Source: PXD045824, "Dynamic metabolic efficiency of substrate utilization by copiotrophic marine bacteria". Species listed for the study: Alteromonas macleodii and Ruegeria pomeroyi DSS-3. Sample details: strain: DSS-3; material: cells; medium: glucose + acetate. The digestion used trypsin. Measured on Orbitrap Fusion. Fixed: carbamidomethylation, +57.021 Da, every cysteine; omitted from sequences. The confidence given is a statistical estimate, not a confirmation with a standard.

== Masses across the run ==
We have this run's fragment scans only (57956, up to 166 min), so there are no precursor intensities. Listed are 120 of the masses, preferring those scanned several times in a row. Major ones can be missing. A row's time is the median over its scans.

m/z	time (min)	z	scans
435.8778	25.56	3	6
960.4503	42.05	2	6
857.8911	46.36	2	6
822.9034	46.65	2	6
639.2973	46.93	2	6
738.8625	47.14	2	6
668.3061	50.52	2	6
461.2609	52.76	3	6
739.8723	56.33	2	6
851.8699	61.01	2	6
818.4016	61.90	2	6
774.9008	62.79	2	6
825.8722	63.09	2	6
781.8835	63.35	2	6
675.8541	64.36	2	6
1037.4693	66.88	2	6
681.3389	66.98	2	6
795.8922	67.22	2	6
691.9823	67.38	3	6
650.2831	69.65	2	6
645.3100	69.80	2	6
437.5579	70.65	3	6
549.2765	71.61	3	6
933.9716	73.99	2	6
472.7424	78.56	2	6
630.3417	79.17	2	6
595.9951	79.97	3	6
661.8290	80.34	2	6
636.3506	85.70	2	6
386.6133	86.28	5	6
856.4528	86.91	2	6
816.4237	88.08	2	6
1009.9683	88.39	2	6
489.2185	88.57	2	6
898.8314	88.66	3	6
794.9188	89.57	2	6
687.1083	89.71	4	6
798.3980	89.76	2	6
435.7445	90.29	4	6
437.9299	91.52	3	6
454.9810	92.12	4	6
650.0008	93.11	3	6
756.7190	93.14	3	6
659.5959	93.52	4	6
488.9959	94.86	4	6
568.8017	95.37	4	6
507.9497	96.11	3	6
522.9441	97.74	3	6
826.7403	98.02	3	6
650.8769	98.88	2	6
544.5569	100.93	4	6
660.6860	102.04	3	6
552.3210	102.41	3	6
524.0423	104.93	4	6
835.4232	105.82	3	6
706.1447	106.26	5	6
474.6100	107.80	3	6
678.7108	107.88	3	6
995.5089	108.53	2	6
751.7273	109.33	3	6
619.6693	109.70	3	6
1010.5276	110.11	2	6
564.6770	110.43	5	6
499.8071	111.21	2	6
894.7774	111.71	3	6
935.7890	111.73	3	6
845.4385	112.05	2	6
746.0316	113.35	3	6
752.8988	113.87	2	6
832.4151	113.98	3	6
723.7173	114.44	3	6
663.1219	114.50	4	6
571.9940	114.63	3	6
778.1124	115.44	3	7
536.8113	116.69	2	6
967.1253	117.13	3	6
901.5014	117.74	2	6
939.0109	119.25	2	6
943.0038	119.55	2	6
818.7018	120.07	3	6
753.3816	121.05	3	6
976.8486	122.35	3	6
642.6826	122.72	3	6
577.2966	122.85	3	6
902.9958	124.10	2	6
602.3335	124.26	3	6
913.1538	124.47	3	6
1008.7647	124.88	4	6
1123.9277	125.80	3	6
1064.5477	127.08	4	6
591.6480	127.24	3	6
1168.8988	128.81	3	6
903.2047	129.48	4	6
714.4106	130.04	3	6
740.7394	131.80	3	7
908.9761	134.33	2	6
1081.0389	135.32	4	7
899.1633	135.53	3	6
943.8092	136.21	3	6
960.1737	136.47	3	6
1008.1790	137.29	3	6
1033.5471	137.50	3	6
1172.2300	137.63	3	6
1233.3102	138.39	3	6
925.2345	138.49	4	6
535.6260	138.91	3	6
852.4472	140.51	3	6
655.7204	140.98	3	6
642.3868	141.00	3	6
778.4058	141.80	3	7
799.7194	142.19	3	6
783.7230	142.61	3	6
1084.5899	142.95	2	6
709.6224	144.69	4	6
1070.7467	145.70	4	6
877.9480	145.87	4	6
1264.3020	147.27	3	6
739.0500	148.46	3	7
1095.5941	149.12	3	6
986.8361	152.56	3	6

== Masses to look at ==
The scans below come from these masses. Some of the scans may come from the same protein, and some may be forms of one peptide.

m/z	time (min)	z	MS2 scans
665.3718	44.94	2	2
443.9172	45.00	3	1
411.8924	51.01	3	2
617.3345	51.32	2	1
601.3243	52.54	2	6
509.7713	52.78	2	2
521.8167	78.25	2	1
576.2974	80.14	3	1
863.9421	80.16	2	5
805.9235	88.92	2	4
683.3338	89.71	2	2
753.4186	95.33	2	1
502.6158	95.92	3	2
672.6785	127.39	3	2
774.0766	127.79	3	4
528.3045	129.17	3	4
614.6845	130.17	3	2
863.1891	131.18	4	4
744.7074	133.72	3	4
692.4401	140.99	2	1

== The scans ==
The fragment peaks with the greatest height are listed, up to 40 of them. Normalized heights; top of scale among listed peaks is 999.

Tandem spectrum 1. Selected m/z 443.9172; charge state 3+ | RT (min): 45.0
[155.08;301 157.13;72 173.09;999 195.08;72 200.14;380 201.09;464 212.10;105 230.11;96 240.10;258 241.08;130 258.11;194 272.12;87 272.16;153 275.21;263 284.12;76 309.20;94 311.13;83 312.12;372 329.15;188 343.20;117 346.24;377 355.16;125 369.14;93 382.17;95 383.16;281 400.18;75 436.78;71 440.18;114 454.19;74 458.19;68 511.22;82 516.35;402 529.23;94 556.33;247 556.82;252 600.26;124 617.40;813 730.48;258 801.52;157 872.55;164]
Labelled peaks: 275.21 [y2 +KK]; 346.24 [y3 +A]; 516.35 [y5 +AV]; 617.40 [y6 +T]; 309.20 [y6^2]; 730.48 [y7 +I]; 801.52 [y8 +A]; 872.55 [y9 +A]; 436.78 [y9^2]; 201.09 [b2 +AE]; 329.15 [b3 +Q]; 458.19 [b4 +E]; 529.23 [b5 +A]; 600.26 [b6 +A]; 556.33 [y11-H2O^2]; 556.82 [y11-NH3^2]; 311.13 [b3-H2O]; 312.12 [b3-NH3]; 440.18 [b4-H2O]; 511.22 [b5-H2O]; 173.09 [a2]; 200.14 [int AK]; 230.11 [int EQ-CO]; 240.10 [int EQ-H2O]; 258.11 [int EQ]; 272.12 [int EAA]; 272.16 [int TAV]; 343.20 [int TAVA]; 400.18 [int QEAA]
Best match: AEQEAAITAVAKK
Match confidence: very high
Other possibilities: none
From: ATP synthase subunit delta (atpH, Q5LNN8)

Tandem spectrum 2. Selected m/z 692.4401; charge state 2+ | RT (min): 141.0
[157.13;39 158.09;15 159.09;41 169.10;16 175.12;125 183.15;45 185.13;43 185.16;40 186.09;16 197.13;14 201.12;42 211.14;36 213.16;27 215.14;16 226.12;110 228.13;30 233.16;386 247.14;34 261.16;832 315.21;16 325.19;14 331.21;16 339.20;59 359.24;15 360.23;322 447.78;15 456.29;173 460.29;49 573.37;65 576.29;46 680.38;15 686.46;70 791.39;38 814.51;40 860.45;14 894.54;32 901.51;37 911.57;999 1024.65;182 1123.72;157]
Labelled peaks: 175.12 [y1 +R]; 359.24 [y3 +AL]; 460.29 [y4 +T]; 573.37 [y5 +L]; 686.46 [y6 +L]; 814.51 [y7 +Q]; 911.57 [y8 +P]; 456.29 [y8^2]; 1024.65 [y9 +L]; 1123.72 [y10 +V]; 261.16 [b2 +LF]; 360.23 [b3 +V]; 158.09 [y1-NH3]; 894.54 [y8-NH3]; 447.78 [y8-NH3^2]; 233.16 [a2]; 157.13 [int AL-CO]; 183.15 [int LP-CO]; 185.13 [int AL]; 185.16 [int VL-CO]; 197.13 [int LT-H2O]; 211.14 [int LP]; 213.16 [int VL]; 215.14 [int LT]; 226.12 [int PQ]; 247.14 [int FV]; 339.20 [int LPQ]
Best match: LFVLPQLLTALR
Match confidence: very high
Other possibilities: none
From: ATP synthase subunit delta (atpH, Q5LNN8)

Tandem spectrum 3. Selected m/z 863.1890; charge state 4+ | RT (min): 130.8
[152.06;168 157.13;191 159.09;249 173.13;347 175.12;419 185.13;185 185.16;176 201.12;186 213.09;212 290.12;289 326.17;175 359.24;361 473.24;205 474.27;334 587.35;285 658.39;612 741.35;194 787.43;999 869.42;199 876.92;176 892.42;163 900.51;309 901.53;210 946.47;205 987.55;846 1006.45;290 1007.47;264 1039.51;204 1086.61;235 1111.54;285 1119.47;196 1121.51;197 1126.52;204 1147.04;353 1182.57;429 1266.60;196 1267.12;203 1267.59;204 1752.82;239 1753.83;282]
Labelled peaks: 175.12 [y1 +R]; 359.24 [y3 +AL]; 474.27 [y4 +D]; 587.35 [y5 +L]; 658.39 [y6 +A]; 787.43 [y7 +E]; 900.51 [y8 +I]; 987.55 [y9 +S]; 1086.61 [y10 +V]; 290.12 [b3 +TGM]; 1752.82 [b17]; 876.92 [b17^2]; 1039.51 [b20^2 +PDL]; 1111.54 [b22^2 +SG]; 741.35 [b22^3]; 1147.04 [b23^2 +A]; 1182.57 [b24^2 +A]; 1266.60 [b26-H2O^2]; 1267.12 [b26-NH3^2]; 157.13 [int AL-CO]; 173.13 [int LS-CO]; 185.13 [int AL]; 201.12 [int LS]; 213.09 [int PD]; 326.17 [int PDL]; 1753.83 [b17 M+1]
Best match: TGMLDADGNVRDLSAHVPDLSGAAVSIEALDALR
Match confidence: high
Other possibilities: none
From: Fumarylacetoacetate hydrolase family protein (SPO2435, Q5LQQ3)

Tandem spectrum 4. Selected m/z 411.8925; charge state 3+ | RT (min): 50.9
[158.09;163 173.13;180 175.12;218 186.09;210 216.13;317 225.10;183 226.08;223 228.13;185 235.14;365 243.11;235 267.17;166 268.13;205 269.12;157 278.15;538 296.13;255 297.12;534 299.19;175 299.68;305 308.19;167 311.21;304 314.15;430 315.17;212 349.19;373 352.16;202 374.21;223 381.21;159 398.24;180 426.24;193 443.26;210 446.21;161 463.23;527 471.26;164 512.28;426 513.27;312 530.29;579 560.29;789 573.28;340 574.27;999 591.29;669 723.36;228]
Labelled peaks: 278.15 [y2 +MK]; 349.19 [y3 +A]; 463.23 [y4 +N]; 591.29 [y5 +Q]; 216.13 [b2 +SK]; 443.26 [b4 +LN]; 530.29 [b5 +S]; 446.21 [y4-NH3]; 574.27 [y5-NH3]; 311.21 [b3-H2O]; 426.24 [b4-NH3]; 512.28 [b5-H2O]; 513.27 [b5-NH3]; 158.09 [int NA-CO]; 186.09 [int NA]; 228.13 [int LN]; 243.11 [int QN]; 314.15 [int QNA]; 315.17 [int LNS]
Best match: SKLNSLQNAMK
Match confidence: very high
Other possibilities: none
From: ATP synthase subunit delta (atpH, Q5LNN8)

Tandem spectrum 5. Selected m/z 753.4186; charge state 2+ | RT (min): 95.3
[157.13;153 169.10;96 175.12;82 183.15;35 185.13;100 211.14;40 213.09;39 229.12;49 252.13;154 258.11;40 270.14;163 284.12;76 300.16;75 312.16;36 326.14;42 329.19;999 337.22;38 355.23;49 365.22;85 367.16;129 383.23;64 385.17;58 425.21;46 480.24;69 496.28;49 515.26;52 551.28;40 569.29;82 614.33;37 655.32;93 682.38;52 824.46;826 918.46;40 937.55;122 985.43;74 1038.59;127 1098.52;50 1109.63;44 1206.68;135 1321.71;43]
Labelled peaks: 175.12 [y1 +R]; 329.19 [y3 +PG]; 515.26 [y5 +AD]; 614.33 [y6 +V]; 824.46 [y8 +PL]; 937.55 [y9 +L]; 1038.59 [y10 +T]; 1109.63 [y11 +A]; 1206.68 [y12 +P]; 1321.71 [y13 +D]; 185.13 [b2 +AI]; 300.16 [b3 +D]; 569.29 [b6 +PAT]; 682.38 [b7 +L]; 312.16 [y3-NH3]; 551.28 [b6-H2O]; 157.13 [a2]; 169.10 [int PA]; 183.15 [int LP-CO]; 211.14 [int LP]; 213.09 [int DP]; 229.12 [int ID]; 252.13 [int PAT-H2O]; 270.14 [int PAT]; 284.12 [int DPA]; 383.23 [int PATL]; 385.17 [int DPAT]; 496.28 [int PLVAD]
Best match: AIDPATLPLVADPGR
Match confidence: very high
Other possibilities: none
From: Fumarylacetoacetate hydrolase family protein (SPO2435, Q5LQQ3)

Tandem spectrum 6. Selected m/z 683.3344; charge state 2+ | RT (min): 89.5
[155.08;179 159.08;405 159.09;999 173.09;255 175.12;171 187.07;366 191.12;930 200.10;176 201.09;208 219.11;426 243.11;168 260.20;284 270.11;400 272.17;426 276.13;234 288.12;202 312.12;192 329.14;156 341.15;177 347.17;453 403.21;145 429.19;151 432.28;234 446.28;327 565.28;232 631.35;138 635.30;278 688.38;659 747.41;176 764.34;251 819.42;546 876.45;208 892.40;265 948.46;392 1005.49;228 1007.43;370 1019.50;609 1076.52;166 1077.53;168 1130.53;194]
Labelled peaks: 260.20 [y2 +IK]; 446.28 [y3 +W]; 631.35 [y5 +GQ]; 688.38 [y6 +G]; 819.42 [y7 +M]; 948.46 [y8 +E]; 1019.50 [y9 +A]; 219.11 [b2 +AF]; 347.17 [b3 +Q]; 1130.53 [y10-NH3]; 565.28 [y10-H2O^2]; 191.12 [a2]; 173.09 [int AE-CO]; 200.10 [int QA]; 201.09 [int AE]; 243.11 [int GGQ]; 276.13 [int FQ]; 329.14 [int QAE]; 429.19 [int GGQW]; 159.09 [immonium W]
Best match: AFQAEMGGQWIK
Match confidence: very high
Other possibilities: none
From: Fumarylacetoacetate hydrolase family protein (SPO2435, Q5LQQ3)
Further peaks fit a co-eluting peptide: LGWDQETMMPR, 2+, precursor 682.31. Ions: 175.12 [y1]; 272.17 [y2]; 403.21 [y3]; 635.30 [y5]; 764.34 [y6]; 892.40 [y7]; 1007.43 [y8]

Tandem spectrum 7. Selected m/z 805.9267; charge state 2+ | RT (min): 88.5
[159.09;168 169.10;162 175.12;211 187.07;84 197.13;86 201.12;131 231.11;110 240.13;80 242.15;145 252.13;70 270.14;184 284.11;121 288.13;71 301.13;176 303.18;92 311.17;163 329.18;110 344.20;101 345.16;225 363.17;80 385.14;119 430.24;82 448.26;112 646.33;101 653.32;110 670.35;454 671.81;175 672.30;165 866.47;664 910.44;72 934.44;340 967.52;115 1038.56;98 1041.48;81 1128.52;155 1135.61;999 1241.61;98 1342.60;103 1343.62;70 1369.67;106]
Labelled peaks: 175.12 [y1 +R]; 670.35 [y6]; 866.47 [y8 +PV]; 967.52 [y9 +T]; 242.15 [b3 +AGL]; 329.18 [b4 +S]; 1038.56 [b11]; 1135.61 [b12 +P]; 653.32 [y6-NH3]; 311.17 [b4-H2O]; 169.10 [int PA]; 197.13 [int PV]; 201.12 [int LS]; 252.13 [int PAT-H2O]; 270.14 [int PAT]
Best match: AGLSFPATPVPPTAER
Match confidence: very high
Other possibilities: none
From: 2-hydroxychromene-2-carboxylate isomerase, putative (SPO1494, Q5LTC0)
Further peaks fit a co-eluting peptide: KLQLSMTYPMSVGR, 2+, precursor 805.92. Ions: 646.33 [y6]; 910.44 [y8]; 1041.48 [y9]; 1128.52 [y10]; 1241.61 [y11]; 1369.67 [y12]

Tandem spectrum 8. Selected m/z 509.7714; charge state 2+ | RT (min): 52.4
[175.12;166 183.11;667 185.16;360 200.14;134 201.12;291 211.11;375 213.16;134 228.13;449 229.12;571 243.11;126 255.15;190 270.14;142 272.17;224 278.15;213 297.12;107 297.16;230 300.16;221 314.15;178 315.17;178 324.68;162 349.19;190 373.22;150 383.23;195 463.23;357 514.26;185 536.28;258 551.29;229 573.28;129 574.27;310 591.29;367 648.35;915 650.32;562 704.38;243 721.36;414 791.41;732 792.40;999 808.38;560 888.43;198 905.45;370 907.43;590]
Compared with scan 4, the neutral mass is about 215.13 Da lighter. The peaks in common include scan 4's y2, y3, y4 and y5. Shifted by that mass: scan 4's b4 to 228.13 (b2 here), b5 to 315.17 (b3 here).
Labelled peaks: 278.15 [y2 +MK]; 349.19 [y3 +A]; 463.23 [y4 +N]; 591.29 [y5 +Q]; 704.38 [y6 +L]; 791.41 [y7 +S]; 905.45 [y8 +N]; 228.13 [b2 +LN]; 315.17 [b3 +S]; 574.27 [y5-NH3]; 888.43 [y8-NH3]; 211.11 [b2-NH3]; 297.16 [b3-H2O]; 200.14 [a2]; 314.15 [int QNA]
Best match: LNSLQNAMK
Match confidence: very high
Other possibilities: none
From: ATP synthase subunit delta (atpH, Q5LNN8)

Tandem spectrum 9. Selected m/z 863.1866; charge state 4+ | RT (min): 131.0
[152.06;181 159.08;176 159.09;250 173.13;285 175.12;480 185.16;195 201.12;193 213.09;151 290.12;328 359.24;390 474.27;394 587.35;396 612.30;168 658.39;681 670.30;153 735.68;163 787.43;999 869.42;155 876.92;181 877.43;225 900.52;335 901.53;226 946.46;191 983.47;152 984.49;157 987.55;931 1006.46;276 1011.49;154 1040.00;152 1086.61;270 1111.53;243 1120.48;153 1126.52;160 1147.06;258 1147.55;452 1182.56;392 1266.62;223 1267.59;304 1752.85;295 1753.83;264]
Same precursor as scan 3 and at about the same time. The peaks in common include scan 3's y3, y4, y5, y6, y7, y8, y9 and y10.
Labelled peaks: 175.12 [y1 +R]; 359.24 [y3 +AL]; 474.27 [y4 +D]; 587.35 [y5 +L]; 658.39 [y6 +A]; 787.43 [y7 +E]; 900.52 [y8 +I]; 987.55 [y9 +S]; 1086.61 [y10 +V]; 159.08 [b2 +TG]; 290.12 [b3 +M]; 876.92 [b17^2]; 1111.53 [b22^2]; 1147.06 [b23^2 +A]; 1182.56 [b24^2 +A]; 1266.62 [b26-H2O^2]; 173.13 [int LS-CO]; 201.12 [int LS]; 213.09 [int PD]; 877.43 [b17^2 M+1]; 1147.55 [b23^2 M+1]
Best match: TGMLDADGNVRDLSAHVPDLSGAAVSIEALDALR
Match confidence: high
Other possibilities: none
From: Fumarylacetoacetate hydrolase family protein (SPO2435, Q5LQQ3)

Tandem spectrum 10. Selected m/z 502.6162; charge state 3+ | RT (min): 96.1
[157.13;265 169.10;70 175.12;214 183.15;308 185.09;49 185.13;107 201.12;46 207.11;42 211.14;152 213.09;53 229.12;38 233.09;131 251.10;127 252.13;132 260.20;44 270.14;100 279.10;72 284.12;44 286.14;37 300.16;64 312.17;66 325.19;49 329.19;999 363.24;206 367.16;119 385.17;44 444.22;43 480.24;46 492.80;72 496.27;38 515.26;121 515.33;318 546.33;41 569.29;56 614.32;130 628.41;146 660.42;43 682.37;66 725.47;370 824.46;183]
Same neutral mass as scan 5, in a different charge state. The peaks in common include scan 5's b3, b6, b7, y1, y3, y5, y6 and y8.
Labelled peaks: 175.12 [y1 +R]; 329.19 [y3 +PG]; 444.22 [y4 +D]; 515.26 [y5 +A]; 614.32 [y6 +V]; 824.46 [y8 +PL]; 185.13 [b2 +AI]; 300.16 [b3 +D]; 569.29 [b6 +PAT]; 682.37 [b7 +L]; 312.17 [y3-NH3]; 157.13 [a2]; 169.10 [int PA]; 183.15 [int LP-CO]; 185.09 [int DP-CO]; 201.12 [int ID-CO]; 211.14 [int LP]; 213.09 [int DP]; 229.12 [int ID]; 252.13 [int PAT-H2O]; 270.14 [int PAT]; 284.12 [int DPA]; 286.14 [int VAD]; 385.17 [int DPAT]; 496.27 [int PLVAD]
Best match: AIDPATLPLVADPGR
Match confidence: very high
Other possibilities: none
From: Fumarylacetoacetate hydrolase family protein (SPO2435, Q5LQQ3)

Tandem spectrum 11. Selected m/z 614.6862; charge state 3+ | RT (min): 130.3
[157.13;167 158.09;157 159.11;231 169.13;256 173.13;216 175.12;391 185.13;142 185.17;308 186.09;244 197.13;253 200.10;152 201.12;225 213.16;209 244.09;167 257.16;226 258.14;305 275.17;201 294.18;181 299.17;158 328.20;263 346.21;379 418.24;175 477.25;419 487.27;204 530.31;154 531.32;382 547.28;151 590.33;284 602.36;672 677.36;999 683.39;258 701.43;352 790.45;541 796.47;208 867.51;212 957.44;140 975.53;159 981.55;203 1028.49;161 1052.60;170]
Labelled peaks: 275.17 [y2 +QK]; 346.21 [y3 +A]; 477.25 [y4 +M]; 590.33 [y5 +L]; 677.36 [y6 +S]; 790.45 [y7 +L]; 975.53 [y9 +NA]; 487.27 [b4]; 683.39 [b6 +PV]; 796.47 [b7 +L]; 867.51 [b8 +A]; 981.55 [b9 +N]; 1052.60 [b10 +A]; 257.16 [y2-H2O]; 258.14 [y2-NH3]; 157.13 [int LA-CO]; 158.09 [int AN-CO]; 169.13 [int PV-CO]; 173.13 [int LS-CO]; 185.13 [int LA]; 185.17 [int VL-CO]; 186.09 [int AN]; 197.13 [int PV]; 200.10 [int AQ]; 201.12 [int LS]; 213.16 [int VL]; 299.17 [int LAN]
Best match: MKLNPVLANALSLMAQK
Match confidence: high
Other possibilities: none
From: ATP synthase subunit delta (atpH, Q5LNN8)

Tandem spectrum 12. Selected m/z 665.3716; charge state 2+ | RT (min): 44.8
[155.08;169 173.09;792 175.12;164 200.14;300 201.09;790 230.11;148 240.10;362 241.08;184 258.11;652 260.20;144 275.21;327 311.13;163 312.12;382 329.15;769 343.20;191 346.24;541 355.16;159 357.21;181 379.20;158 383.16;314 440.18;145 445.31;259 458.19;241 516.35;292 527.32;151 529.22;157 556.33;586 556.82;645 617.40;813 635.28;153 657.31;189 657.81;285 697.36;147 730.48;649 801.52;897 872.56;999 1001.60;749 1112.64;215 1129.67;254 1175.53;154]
Same neutral mass as scan 1, in a different charge state and at about the same time. Recurring here: that scan's b5, y2, y3, y5, y6, y7, y8 and y9.
Labelled peaks: 275.21 [y2 +KK]; 346.24 [y3 +A]; 445.31 [y4 +V]; 516.35 [y5 +A]; 617.40 [y6 +T]; 730.48 [y7 +I]; 801.52 [y8 +A]; 872.56 [y9 +A]; 1001.60 [y10 +E]; 201.09 [b2 +AE]; 329.15 [b3 +Q]; 458.19 [b4 +E]; 529.22 [b5 +A]; 1112.64 [y11-NH3]; 556.33 [y11-H2O^2]; 556.82 [y11-NH3^2]; 311.13 [b3-H2O]; 312.12 [b3-NH3]; 440.18 [b4-H2O]; 173.09 [a2]; 200.14 [int AK]; 230.11 [int EQ-CO]; 240.10 [int EQ-H2O]; 258.11 [int EQ]; 343.20 [int TAVA]; 357.21 [int AAIT]
Best match: AEQEAAITAVAKK
Match confidence: very high
Other possibilities: none
From: ATP synthase subunit delta (atpH, Q5LNN8)

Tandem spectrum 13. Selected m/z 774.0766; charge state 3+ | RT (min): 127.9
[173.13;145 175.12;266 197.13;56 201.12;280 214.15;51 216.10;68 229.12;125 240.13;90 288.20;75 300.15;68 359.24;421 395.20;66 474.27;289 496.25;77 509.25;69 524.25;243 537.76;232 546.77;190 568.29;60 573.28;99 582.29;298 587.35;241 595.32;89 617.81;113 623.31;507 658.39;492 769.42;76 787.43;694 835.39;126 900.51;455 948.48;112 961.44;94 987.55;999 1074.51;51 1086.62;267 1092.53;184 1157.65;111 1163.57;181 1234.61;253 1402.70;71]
Against scan 9, this peptide measures about 1129.51 Da lighter. Recurring here: that scan's y3, y4, y5, y6, y7, y8, y9 and y10. Moved by the same mass, divided by the ion's charge: that scan's b22^2 to 546.77 (b11^2 here), b23^2 to 582.29 (b12^2 here), b24^2 to 617.81 (b13^2 here).
Labelled peaks: 175.12 [y1 +R]; 288.20 [y2 +L]; 359.24 [y3 +A]; 474.27 [y4 +D]; 587.35 [y5 +L]; 658.39 [y6 +A]; 787.43 [y7 +E]; 900.51 [y8 +I]; 987.55 [y9 +S]; 1086.62 [y10 +V]; 1157.65 [y11 +A]; 229.12 [b2 +DL]; 524.25 [b5 +SAH]; 623.31 [b6 +V]; 835.39 [b8 +PD]; 948.48 [b9 +L]; 1092.53 [b11 +SG]; 546.77 [b11^2]; 1163.57 [b12 +A]; 582.29 [b12^2]; 1234.61 [b13 +A]; 617.81 [b13^2]; 769.42 [y7-H2O]; 509.25 [b10-H2O^2]; 1074.51 [b11-H2O]; 537.76 [b11-H2O^2]; 573.28 [b12-H2O^2]; 1402.70 [b15-H2O]; 201.12 [a2]; 496.25 [a5]; 595.32 [a6]; 197.13 [int VP]; 216.10 [int SGA]; 300.15 [int ALD]; 395.20 [int SAHV]
Best match: DLSAHVPDLSGAAVSIEALDALR
Match confidence: very high
Other possibilities: none
From: Fumarylacetoacetate hydrolase family protein (SPO2435, Q5LQQ3)

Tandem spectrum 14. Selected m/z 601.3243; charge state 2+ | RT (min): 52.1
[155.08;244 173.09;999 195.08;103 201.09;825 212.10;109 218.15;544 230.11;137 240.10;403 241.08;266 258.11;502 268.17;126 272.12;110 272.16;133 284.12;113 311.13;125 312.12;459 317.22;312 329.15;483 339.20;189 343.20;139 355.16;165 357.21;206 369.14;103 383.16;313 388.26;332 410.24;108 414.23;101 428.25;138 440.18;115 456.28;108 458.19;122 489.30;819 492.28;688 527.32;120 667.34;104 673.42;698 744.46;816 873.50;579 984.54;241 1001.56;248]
Compared with scan 12, this peptide measures about 128.09 Da lighter. Recurring here: that scan's b2, b3 and b4. Moved by the same mass: that scan's y3 to 218.15 (y2 here), y4 to 317.22 (y3 here), y5 to 388.26 (y4 here), y6 to 489.30 (y5 here), y8 to 673.42 (y7 here).
Labelled peaks: 218.15 [y2 +AK]; 317.22 [y3 +V]; 388.26 [y4 +A]; 489.30 [y5 +T]; 673.42 [y7 +AI]; 744.46 [y8 +A]; 873.50 [y9 +E]; 1001.56 [y10 +Q]; 201.09 [b2 +AE]; 329.15 [b3 +Q]; 458.19 [b4 +E]; 428.25 [y9-H2O^2]; 984.54 [y10-NH3]; 492.28 [y10-H2O^2]; 311.13 [b3-H2O]; 312.12 [b3-NH3]; 440.18 [b4-H2O]; 173.09 [a2]; 230.11 [int EQ-CO]; 240.10 [int EQ-H2O]; 258.11 [int EQ]; 272.12 [int EAA]; 272.16 [int TAV]; 343.20 [int TAVA]; 357.21 [int AAIT]
Best match: AEQEAAITAVAK
Match confidence: very high
Other possibilities: none
From: ATP synthase subunit delta (atpH, Q5LNN8)

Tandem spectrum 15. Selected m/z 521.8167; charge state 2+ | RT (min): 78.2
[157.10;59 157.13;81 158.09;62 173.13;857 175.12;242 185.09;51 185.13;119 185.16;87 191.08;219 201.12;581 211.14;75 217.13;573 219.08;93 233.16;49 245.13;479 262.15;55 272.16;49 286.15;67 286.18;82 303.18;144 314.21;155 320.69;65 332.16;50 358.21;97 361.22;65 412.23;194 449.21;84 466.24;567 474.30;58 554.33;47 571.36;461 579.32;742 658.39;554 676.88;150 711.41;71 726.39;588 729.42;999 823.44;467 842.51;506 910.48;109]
Labelled peaks: 175.12 [y1 +R]; 262.15 [y2 +S]; 361.22 [y3 +V]; 474.30 [y4 +L]; 571.36 [y5 +P]; 286.18 [y5^2]; 658.39 [y6 +S]; 729.42 [y7 +A]; 842.51 [y8 +I]; 201.12 [b2 +SL]; 314.21 [b3 +I]; 158.09 [y1-NH3]; 554.33 [y5-NH3]; 320.69 [y6-H2O^2]; 711.41 [y7-H2O]; 173.13 [a2]; 157.10 [int SP-CO]; 157.13 [int IA-CO]; 185.09 [int SP]; 185.13 [int IA]; 211.14 [int PL]; 272.16 [int IAS]
Best match: SLIASPLVSR
Match confidence: very high
Other possibilities: none
From: ATP synthase subunit delta (atpH, Q5LNN8)
Further peaks fit a co-eluting peptide: MSPFIYGAR, 2+, precursor 521.26. Ions: 219.08 [b2]; 303.18 [y3]; 466.24 [y4]; 579.32 [y5]; 726.39 [y6]; 823.44 [y7]; 910.48 [y8]

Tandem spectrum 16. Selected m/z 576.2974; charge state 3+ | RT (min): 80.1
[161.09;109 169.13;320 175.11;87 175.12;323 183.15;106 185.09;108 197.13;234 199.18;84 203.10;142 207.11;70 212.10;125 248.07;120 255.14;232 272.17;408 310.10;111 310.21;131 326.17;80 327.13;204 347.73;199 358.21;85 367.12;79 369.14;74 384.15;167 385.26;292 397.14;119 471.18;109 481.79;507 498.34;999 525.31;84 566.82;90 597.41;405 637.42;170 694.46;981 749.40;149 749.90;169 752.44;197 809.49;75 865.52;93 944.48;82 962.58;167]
Labelled peaks: 175.12 [y1 +R]; 272.17 [y2 +P]; 385.26 [y3 +I]; 498.34 [y4 +I]; 597.41 [y5 +V]; 694.46 [y6 +P]; 347.73 [y6^2]; 809.49 [y7 +D]; 203.10 [b2 +TT]; 255.14 [y2-NH3]; 185.09 [b2-H2O]; 175.11 [a2]; 169.13 [int PV-CO]; 197.13 [int PV]; 212.10 [int PN]; 248.07 [int SC]; 310.21 [int PVI]; 327.13 [int PND]; 384.15 [int GPND]
Best match: TTSCLSGPNDPVIIPR
Match confidence: very high
Other possibilities: none
From: Fumarylacetoacetate hydrolase family protein (SPO2435, Q5LQQ3)

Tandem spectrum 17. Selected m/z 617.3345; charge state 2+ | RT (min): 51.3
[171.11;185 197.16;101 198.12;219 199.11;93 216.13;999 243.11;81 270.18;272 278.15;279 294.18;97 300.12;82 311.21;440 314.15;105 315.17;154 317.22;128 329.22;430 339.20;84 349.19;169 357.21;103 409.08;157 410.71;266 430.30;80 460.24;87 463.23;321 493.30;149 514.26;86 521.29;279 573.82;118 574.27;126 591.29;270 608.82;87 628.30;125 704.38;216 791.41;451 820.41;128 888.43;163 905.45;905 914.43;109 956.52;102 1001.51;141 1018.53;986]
The same neutral mass as scan 4, at another charge and at about the same time. The peaks in common include that scan's b2, y2, y3, y4 and y5.
Labelled peaks: 278.15 [y2 +MK]; 349.19 [y3 +A]; 463.23 [y4 +N]; 591.29 [y5 +Q]; 704.38 [y6 +L]; 791.41 [y7 +S]; 905.45 [y8 +N]; 1018.53 [y9 +L]; 573.82 [y10^2 +K]; 216.13 [b2 +SK]; 329.22 [b3 +L]; 956.52 [b9]; 574.27 [y5-NH3]; 888.43 [y8-NH3]; 1001.51 [y9-NH3]; 198.12 [b2-H2O]; 199.11 [b2-NH3]; 311.21 [b3-H2O]; 608.82 [precursor-NH3^2]; 243.11 [int QN]; 314.15 [int QNA]; 315.17 [int LNS]
Best match: SKLNSLQNAMK
Match confidence: very high
Other possibilities: none
From: ATP synthase subunit delta (atpH, Q5LNN8)

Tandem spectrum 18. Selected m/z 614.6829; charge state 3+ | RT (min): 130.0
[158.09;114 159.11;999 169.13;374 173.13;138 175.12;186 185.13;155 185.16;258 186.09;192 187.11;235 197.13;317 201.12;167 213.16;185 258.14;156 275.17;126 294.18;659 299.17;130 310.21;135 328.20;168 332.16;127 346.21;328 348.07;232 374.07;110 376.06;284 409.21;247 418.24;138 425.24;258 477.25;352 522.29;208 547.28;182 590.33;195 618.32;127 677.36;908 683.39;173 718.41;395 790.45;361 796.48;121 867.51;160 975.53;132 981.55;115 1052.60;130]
The same precursor as scan 11 and at about the same time. Recurring here: scan 11's b10, y2, y3, y4, y5, y6, y7 and y9.
Labelled peaks: 275.17 [y2 +QK]; 346.21 [y3 +A]; 477.25 [y4 +M]; 590.33 [y5 +L]; 677.36 [y6 +S]; 790.45 [y7 +L]; 975.53 [y9 +NA]; 683.39 [b6]; 796.48 [b7 +L]; 867.51 [b8 +A]; 981.55 [b9 +N]; 1052.60 [b10 +A]; 258.14 [y2-NH3]; 299.17 [int LAN]; 310.21 [int PVL]; 332.16 [int SLM]
Best match: MKLNPVLANALSLMAQK
Match confidence: very high
Other possibilities: none
From: ATP synthase subunit delta (atpH, Q5LNN8)

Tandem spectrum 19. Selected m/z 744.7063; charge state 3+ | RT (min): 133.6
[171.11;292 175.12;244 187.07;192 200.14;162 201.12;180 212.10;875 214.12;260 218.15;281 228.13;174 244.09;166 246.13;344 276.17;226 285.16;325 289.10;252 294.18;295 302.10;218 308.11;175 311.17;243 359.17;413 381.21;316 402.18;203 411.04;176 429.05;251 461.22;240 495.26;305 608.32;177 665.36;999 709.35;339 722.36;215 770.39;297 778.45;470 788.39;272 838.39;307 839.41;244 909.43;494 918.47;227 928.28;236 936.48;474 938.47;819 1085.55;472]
Labelled peaks: 218.15 [y2 +AK]; 381.21 [y3 +Y]; 495.26 [y4 +N]; 665.36 [y6 +GL]; 778.45 [y7 +I]; 938.47 [y8 +C]; 1085.55 [y9 +F]; 722.36 [y12^2 +PNF]; 171.11 [b2 +IG]; 402.18 [b4 +AC]; 788.39 [b8]; 200.14 [y2-H2O]; 201.12 [y2-NH3]; 770.39 [b8-H2O]; 285.16 [int GLN]; 289.10 [int GAC]; 311.17 [int VPN]; 359.17 [int PNF]
Best match: IGACLSSVPNFFCIGLNYAK with an M+1 precursor
Match confidence: very high
Other possibilities: none
From: Fumarylacetoacetate hydrolase family protein (SPO2435, Q5LQQ3)

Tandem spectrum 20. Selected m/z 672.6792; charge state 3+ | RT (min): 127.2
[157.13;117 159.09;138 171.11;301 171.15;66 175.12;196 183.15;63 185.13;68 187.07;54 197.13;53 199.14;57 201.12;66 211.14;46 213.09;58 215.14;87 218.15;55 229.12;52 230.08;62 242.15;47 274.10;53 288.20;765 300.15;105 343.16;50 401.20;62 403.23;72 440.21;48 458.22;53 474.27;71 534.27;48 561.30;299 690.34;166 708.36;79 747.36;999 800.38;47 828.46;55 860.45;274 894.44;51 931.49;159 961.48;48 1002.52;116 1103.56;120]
Labelled peaks: 175.12 [y1 +R]; 288.20 [y2 +L]; 403.23 [y3 +D]; 474.27 [y4 +A]; 561.30 [y5 +S]; 690.34 [y6 +E]; 747.36 [y7 +G]; 860.45 [y8 +L]; 931.49 [y9 +A]; 1002.52 [y10 +A]; 1103.56 [y11 +T]; 171.11 [b2 +GL]; 300.15 [b3 +E]; 401.20 [b4 +T]; 458.22 [b5 +G]; 800.38 [b8 +IND]; 440.21 [b5-H2O]; 157.13 [int AL-CO]; 185.13 [int AL]; 187.07 [int GE]; 197.13 [int LT-H2O]; 201.12 [int DL-CO]; 215.14 [int LT]; 229.12 [int DL]; 230.08 [int ND]; 242.15 [int ALG]; 274.10 [int GES]; 343.16 [int IND]
Best match: GLETGINDLTAALGESADLR
Match confidence: very high
Other possibilities: none
From: ATP synthase subunit delta (atpH, Q5LNN8)

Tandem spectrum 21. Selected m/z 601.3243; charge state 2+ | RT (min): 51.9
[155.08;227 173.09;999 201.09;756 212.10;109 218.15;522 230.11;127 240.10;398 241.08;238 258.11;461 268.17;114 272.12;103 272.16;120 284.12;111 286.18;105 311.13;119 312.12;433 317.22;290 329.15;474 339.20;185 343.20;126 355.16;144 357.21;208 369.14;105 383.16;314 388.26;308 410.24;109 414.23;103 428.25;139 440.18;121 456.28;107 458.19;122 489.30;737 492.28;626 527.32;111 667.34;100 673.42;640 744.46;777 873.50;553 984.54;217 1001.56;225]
Same precursor as scan 14 and at about the same time. Shared peaks include scan 14's y2, y3, y4, y5, y7, y8, y9 and y10.
Labelled peaks: 218.15 [y2 +AK]; 317.22 [y3 +V]; 388.26 [y4 +A]; 489.30 [y5 +T]; 673.42 [y7 +AI]; 744.46 [y8 +A]; 873.50 [y9 +E]; 1001.56 [y10 +Q]; 201.09 [b2 +AE]; 329.15 [b3 +Q]; 458.19 [b4 +E]; 428.25 [y9-H2O^2]; 984.54 [y10-NH3]; 492.28 [y10-H2O^2]; 311.13 [b3-H2O]; 312.12 [b3-NH3]; 440.18 [b4-H2O]; 173.09 [a2]; 230.11 [int EQ-CO]; 240.10 [int EQ-H2O]; 258.11 [int EQ]; 268.17 [int AIT-H2O]; 272.12 [int EAA]; 272.16 [int TAV]; 286.18 [int AIT]; 343.20 [int TAVA]; 357.21 [int AAIT]
Best match: AEQEAAITAVAK
Match confidence: very high
Other possibilities: none
From: ATP synthase subunit delta (atpH, Q5LNN8)

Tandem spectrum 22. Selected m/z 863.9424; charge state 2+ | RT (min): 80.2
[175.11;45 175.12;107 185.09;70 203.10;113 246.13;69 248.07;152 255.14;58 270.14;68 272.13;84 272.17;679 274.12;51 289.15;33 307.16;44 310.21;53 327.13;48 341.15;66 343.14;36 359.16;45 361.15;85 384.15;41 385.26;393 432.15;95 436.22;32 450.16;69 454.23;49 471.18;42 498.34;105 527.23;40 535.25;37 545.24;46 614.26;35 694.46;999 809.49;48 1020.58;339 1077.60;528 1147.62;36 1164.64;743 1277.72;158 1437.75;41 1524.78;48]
The same neutral mass as scan 16, at another charge and at about the same time. Recurring here: that scan's b2, y1, y2, y3, y4, y6 and y7.
Labelled peaks: 175.12 [y1 +R]; 272.17 [y2 +P]; 385.26 [y3 +I]; 498.34 [y4 +I]; 694.46 [y6 +PV]; 809.49 [y7 +D]; 1020.58 [y9 +PN]; 1077.60 [y10 +G]; 1164.64 [y11 +S]; 1277.72 [y12 +L]; 1437.75 [y13 +C]; 1524.78 [y14 +S]; 203.10 [b2 +TT]; 450.16 [b4 +SC]; 255.14 [y2-NH3]; 1147.62 [y11-NH3]; 185.09 [b2-H2O]; 432.15 [b4-H2O]; 545.24 [b5-H2O]; 175.11 [a2]; 246.13 [int CL-CO]; 248.07 [int SC]; 274.12 [int CL]; 310.21 [int PVI]; 327.13 [int PND]; 343.14 [int SCL-H2O]; 361.15 [int SCL]; 384.15 [int GPND]
Best match: TTSCLSGPNDPVIIPR
Match confidence: very high
Other possibilities: none
From: Fumarylacetoacetate hydrolase family protein (SPO2435, Q5LQQ3)

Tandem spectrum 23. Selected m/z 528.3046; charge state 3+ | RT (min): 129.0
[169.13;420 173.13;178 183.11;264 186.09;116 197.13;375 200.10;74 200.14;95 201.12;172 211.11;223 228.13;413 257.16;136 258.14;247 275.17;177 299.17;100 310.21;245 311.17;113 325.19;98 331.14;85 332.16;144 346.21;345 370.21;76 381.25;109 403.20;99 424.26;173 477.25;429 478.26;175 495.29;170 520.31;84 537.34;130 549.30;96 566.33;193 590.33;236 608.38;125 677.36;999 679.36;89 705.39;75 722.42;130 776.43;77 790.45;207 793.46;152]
Compared with scan 18, this peptide measures about 259.13 Da lighter. Recurring here: scan 18's y2, y3, y4, y5, y6 and y7. Shifted by that mass: that scan's b6 to 424.26 (b4 here), b7 to 537.34 (b5 here), b8 to 608.38 (b6 here), b9 to 722.42 (b7 here), b10 to 793.46 (b8 here).
Labelled peaks: 275.17 [y2 +QK]; 346.21 [y3 +A]; 477.25 [y4 +M]; 590.33 [y5 +L]; 677.36 [y6 +S]; 790.45 [y7 +L]; 228.13 [b2 +LN]; 325.19 [b3 +P]; 424.26 [b4 +V]; 537.34 [b5 +L]; 608.38 [b6 +A]; 722.42 [b7 +N]; 793.46 [b8 +A]; 257.16 [y2-H2O]; 258.14 [y2-NH3]; 211.11 [b2-NH3]; 520.31 [b5-NH3]; 705.39 [b7-NH3]; 776.43 [b8-NH3]; 200.14 [a2]; 169.13 [int PV-CO]; 173.13 [int LS-CO]; 183.11 [int LS-H2O]; 186.09 [int AN]; 197.13 [int PV]; 200.10 [int AQ]; 201.12 [int LS]; 299.17 [int LAN]; 310.21 [int PVL]; 311.17 [int NPV]; 331.14 [int MAQ]; 332.16 [int SLM]; 370.21 [int LANA]; 381.25 [int PVLA]; 403.20 [int SLMA]; 495.29 [int PVLAN]; 566.33 [int PVLANA]
Best match: LNPVLANALSLMAQK
Match confidence: very high
Other possibilities: none
From: ATP synthase subunit delta (atpH, Q5LNN8)

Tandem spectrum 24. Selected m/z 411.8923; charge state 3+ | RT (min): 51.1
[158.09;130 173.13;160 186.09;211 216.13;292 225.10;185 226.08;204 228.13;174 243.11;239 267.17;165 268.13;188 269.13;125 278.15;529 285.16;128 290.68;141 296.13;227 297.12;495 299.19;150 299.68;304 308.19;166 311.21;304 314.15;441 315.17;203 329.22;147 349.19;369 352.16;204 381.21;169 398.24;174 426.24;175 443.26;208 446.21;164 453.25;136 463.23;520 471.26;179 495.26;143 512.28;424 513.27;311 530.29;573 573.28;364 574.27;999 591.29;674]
Same precursor as scan 4 and at about the same time. Recurring here: scan 4's b2, b4, b5, y2, y3, y4 and y5.
Labelled peaks: 278.15 [y2 +MK]; 349.19 [y3 +A]; 463.23 [y4 +N]; 591.29 [y5 +Q]; 216.13 [b2 +SK]; 329.22 [b3 +L]; 443.26 [b4 +N]; 530.29 [b5 +S]; 446.21 [y4-NH3]; 574.27 [y5-NH3]; 311.21 [b3-H2O]; 426.24 [b4-NH3]; 512.28 [b5-H2O]; 513.27 [b5-NH3]; 158.09 [int NA-CO]; 186.09 [int NA]; 228.13 [int LN]; 243.11 [int QN]; 314.15 [int QNA]; 315.17 [int LNS]
Best match: SKLNSLQNAMK
Match confidence: very high
Other possibilities: none
From: ATP synthase subunit delta (atpH, Q5LNN8)

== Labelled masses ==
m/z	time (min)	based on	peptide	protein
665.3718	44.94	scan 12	AEQEAAITAVAKK	atpH
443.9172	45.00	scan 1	AEQEAAITAVAKK	atpH
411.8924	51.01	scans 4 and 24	SKLNSLQNAMK	atpH
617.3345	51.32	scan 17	SKLNSLQNAMK	atpH
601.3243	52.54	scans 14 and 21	AEQEAAITAVAK	atpH
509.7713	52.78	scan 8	LNSLQNAMK	atpH
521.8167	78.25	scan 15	SLIASPLVSR	atpH
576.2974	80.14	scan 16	TTSCLSGPNDPVIIPR	Fumarylacetoacetate hydrolase family protein (Q5LQQ3)
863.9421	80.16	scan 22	TTSCLSGPNDPVIIPR	Fumarylacetoacetate hydrolase family protein (Q5LQQ3)
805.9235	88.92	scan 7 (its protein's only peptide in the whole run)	AGLSFPATPVPPTAER	2-hydroxychromene-2-carboxylate isomerase, putative (Q5LTC0) (rests on one peptide)
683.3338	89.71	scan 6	AFQAEMGGQWIK	Fumarylacetoacetate hydrolase family protein (Q5LQQ3)
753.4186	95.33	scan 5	AIDPATLPLVADPGR	Fumarylacetoacetate hydrolase family protein (Q5LQQ3)
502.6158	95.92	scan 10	AIDPATLPLVADPGR	Fumarylacetoacetate hydrolase family protein (Q5LQQ3)
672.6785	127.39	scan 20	GLETGINDLTAALGESADLR	atpH
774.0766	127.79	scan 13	DLSAHVPDLSGAAVSIEALDALR	Fumarylacetoacetate hydrolase family protein (Q5LQQ3)
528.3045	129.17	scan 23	LNPVLANALSLMAQK	atpH
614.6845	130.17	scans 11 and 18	MKLNPVLANALSLMAQK	atpH
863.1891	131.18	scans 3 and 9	TGMLDADGNVRDLSAHVPDLSGAAVSIEALDALR	Fumarylacetoacetate hydrolase family protein (Q5LQQ3)
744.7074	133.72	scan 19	IGACLSSVPNFFCIGLNYAK with an M+1 precursor	Fumarylacetoacetate hydrolase family protein (Q5LQQ3)
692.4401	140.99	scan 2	LFVLPQLLTALR	atpH

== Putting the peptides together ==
- Scans 1, 2, 4, 8, 11, 12, 14, 15, 17, 18, 20, 21, 23 and 24: 9 peptides of ATP synthase subunit delta (atpH, Q5LNN8). These scans cover residues 31-90, 93-104 and 173-183 of its 186 residues.
- Scans 3, 5, 6, 9, 10, 13, 16, 19 and 22: 6 peptides of Fumarylacetoacetate hydrolase family protein (SPO2435, Q5LQQ3). These scans cover residues 14-82, 101-116 and 160-171 of its 281 residues.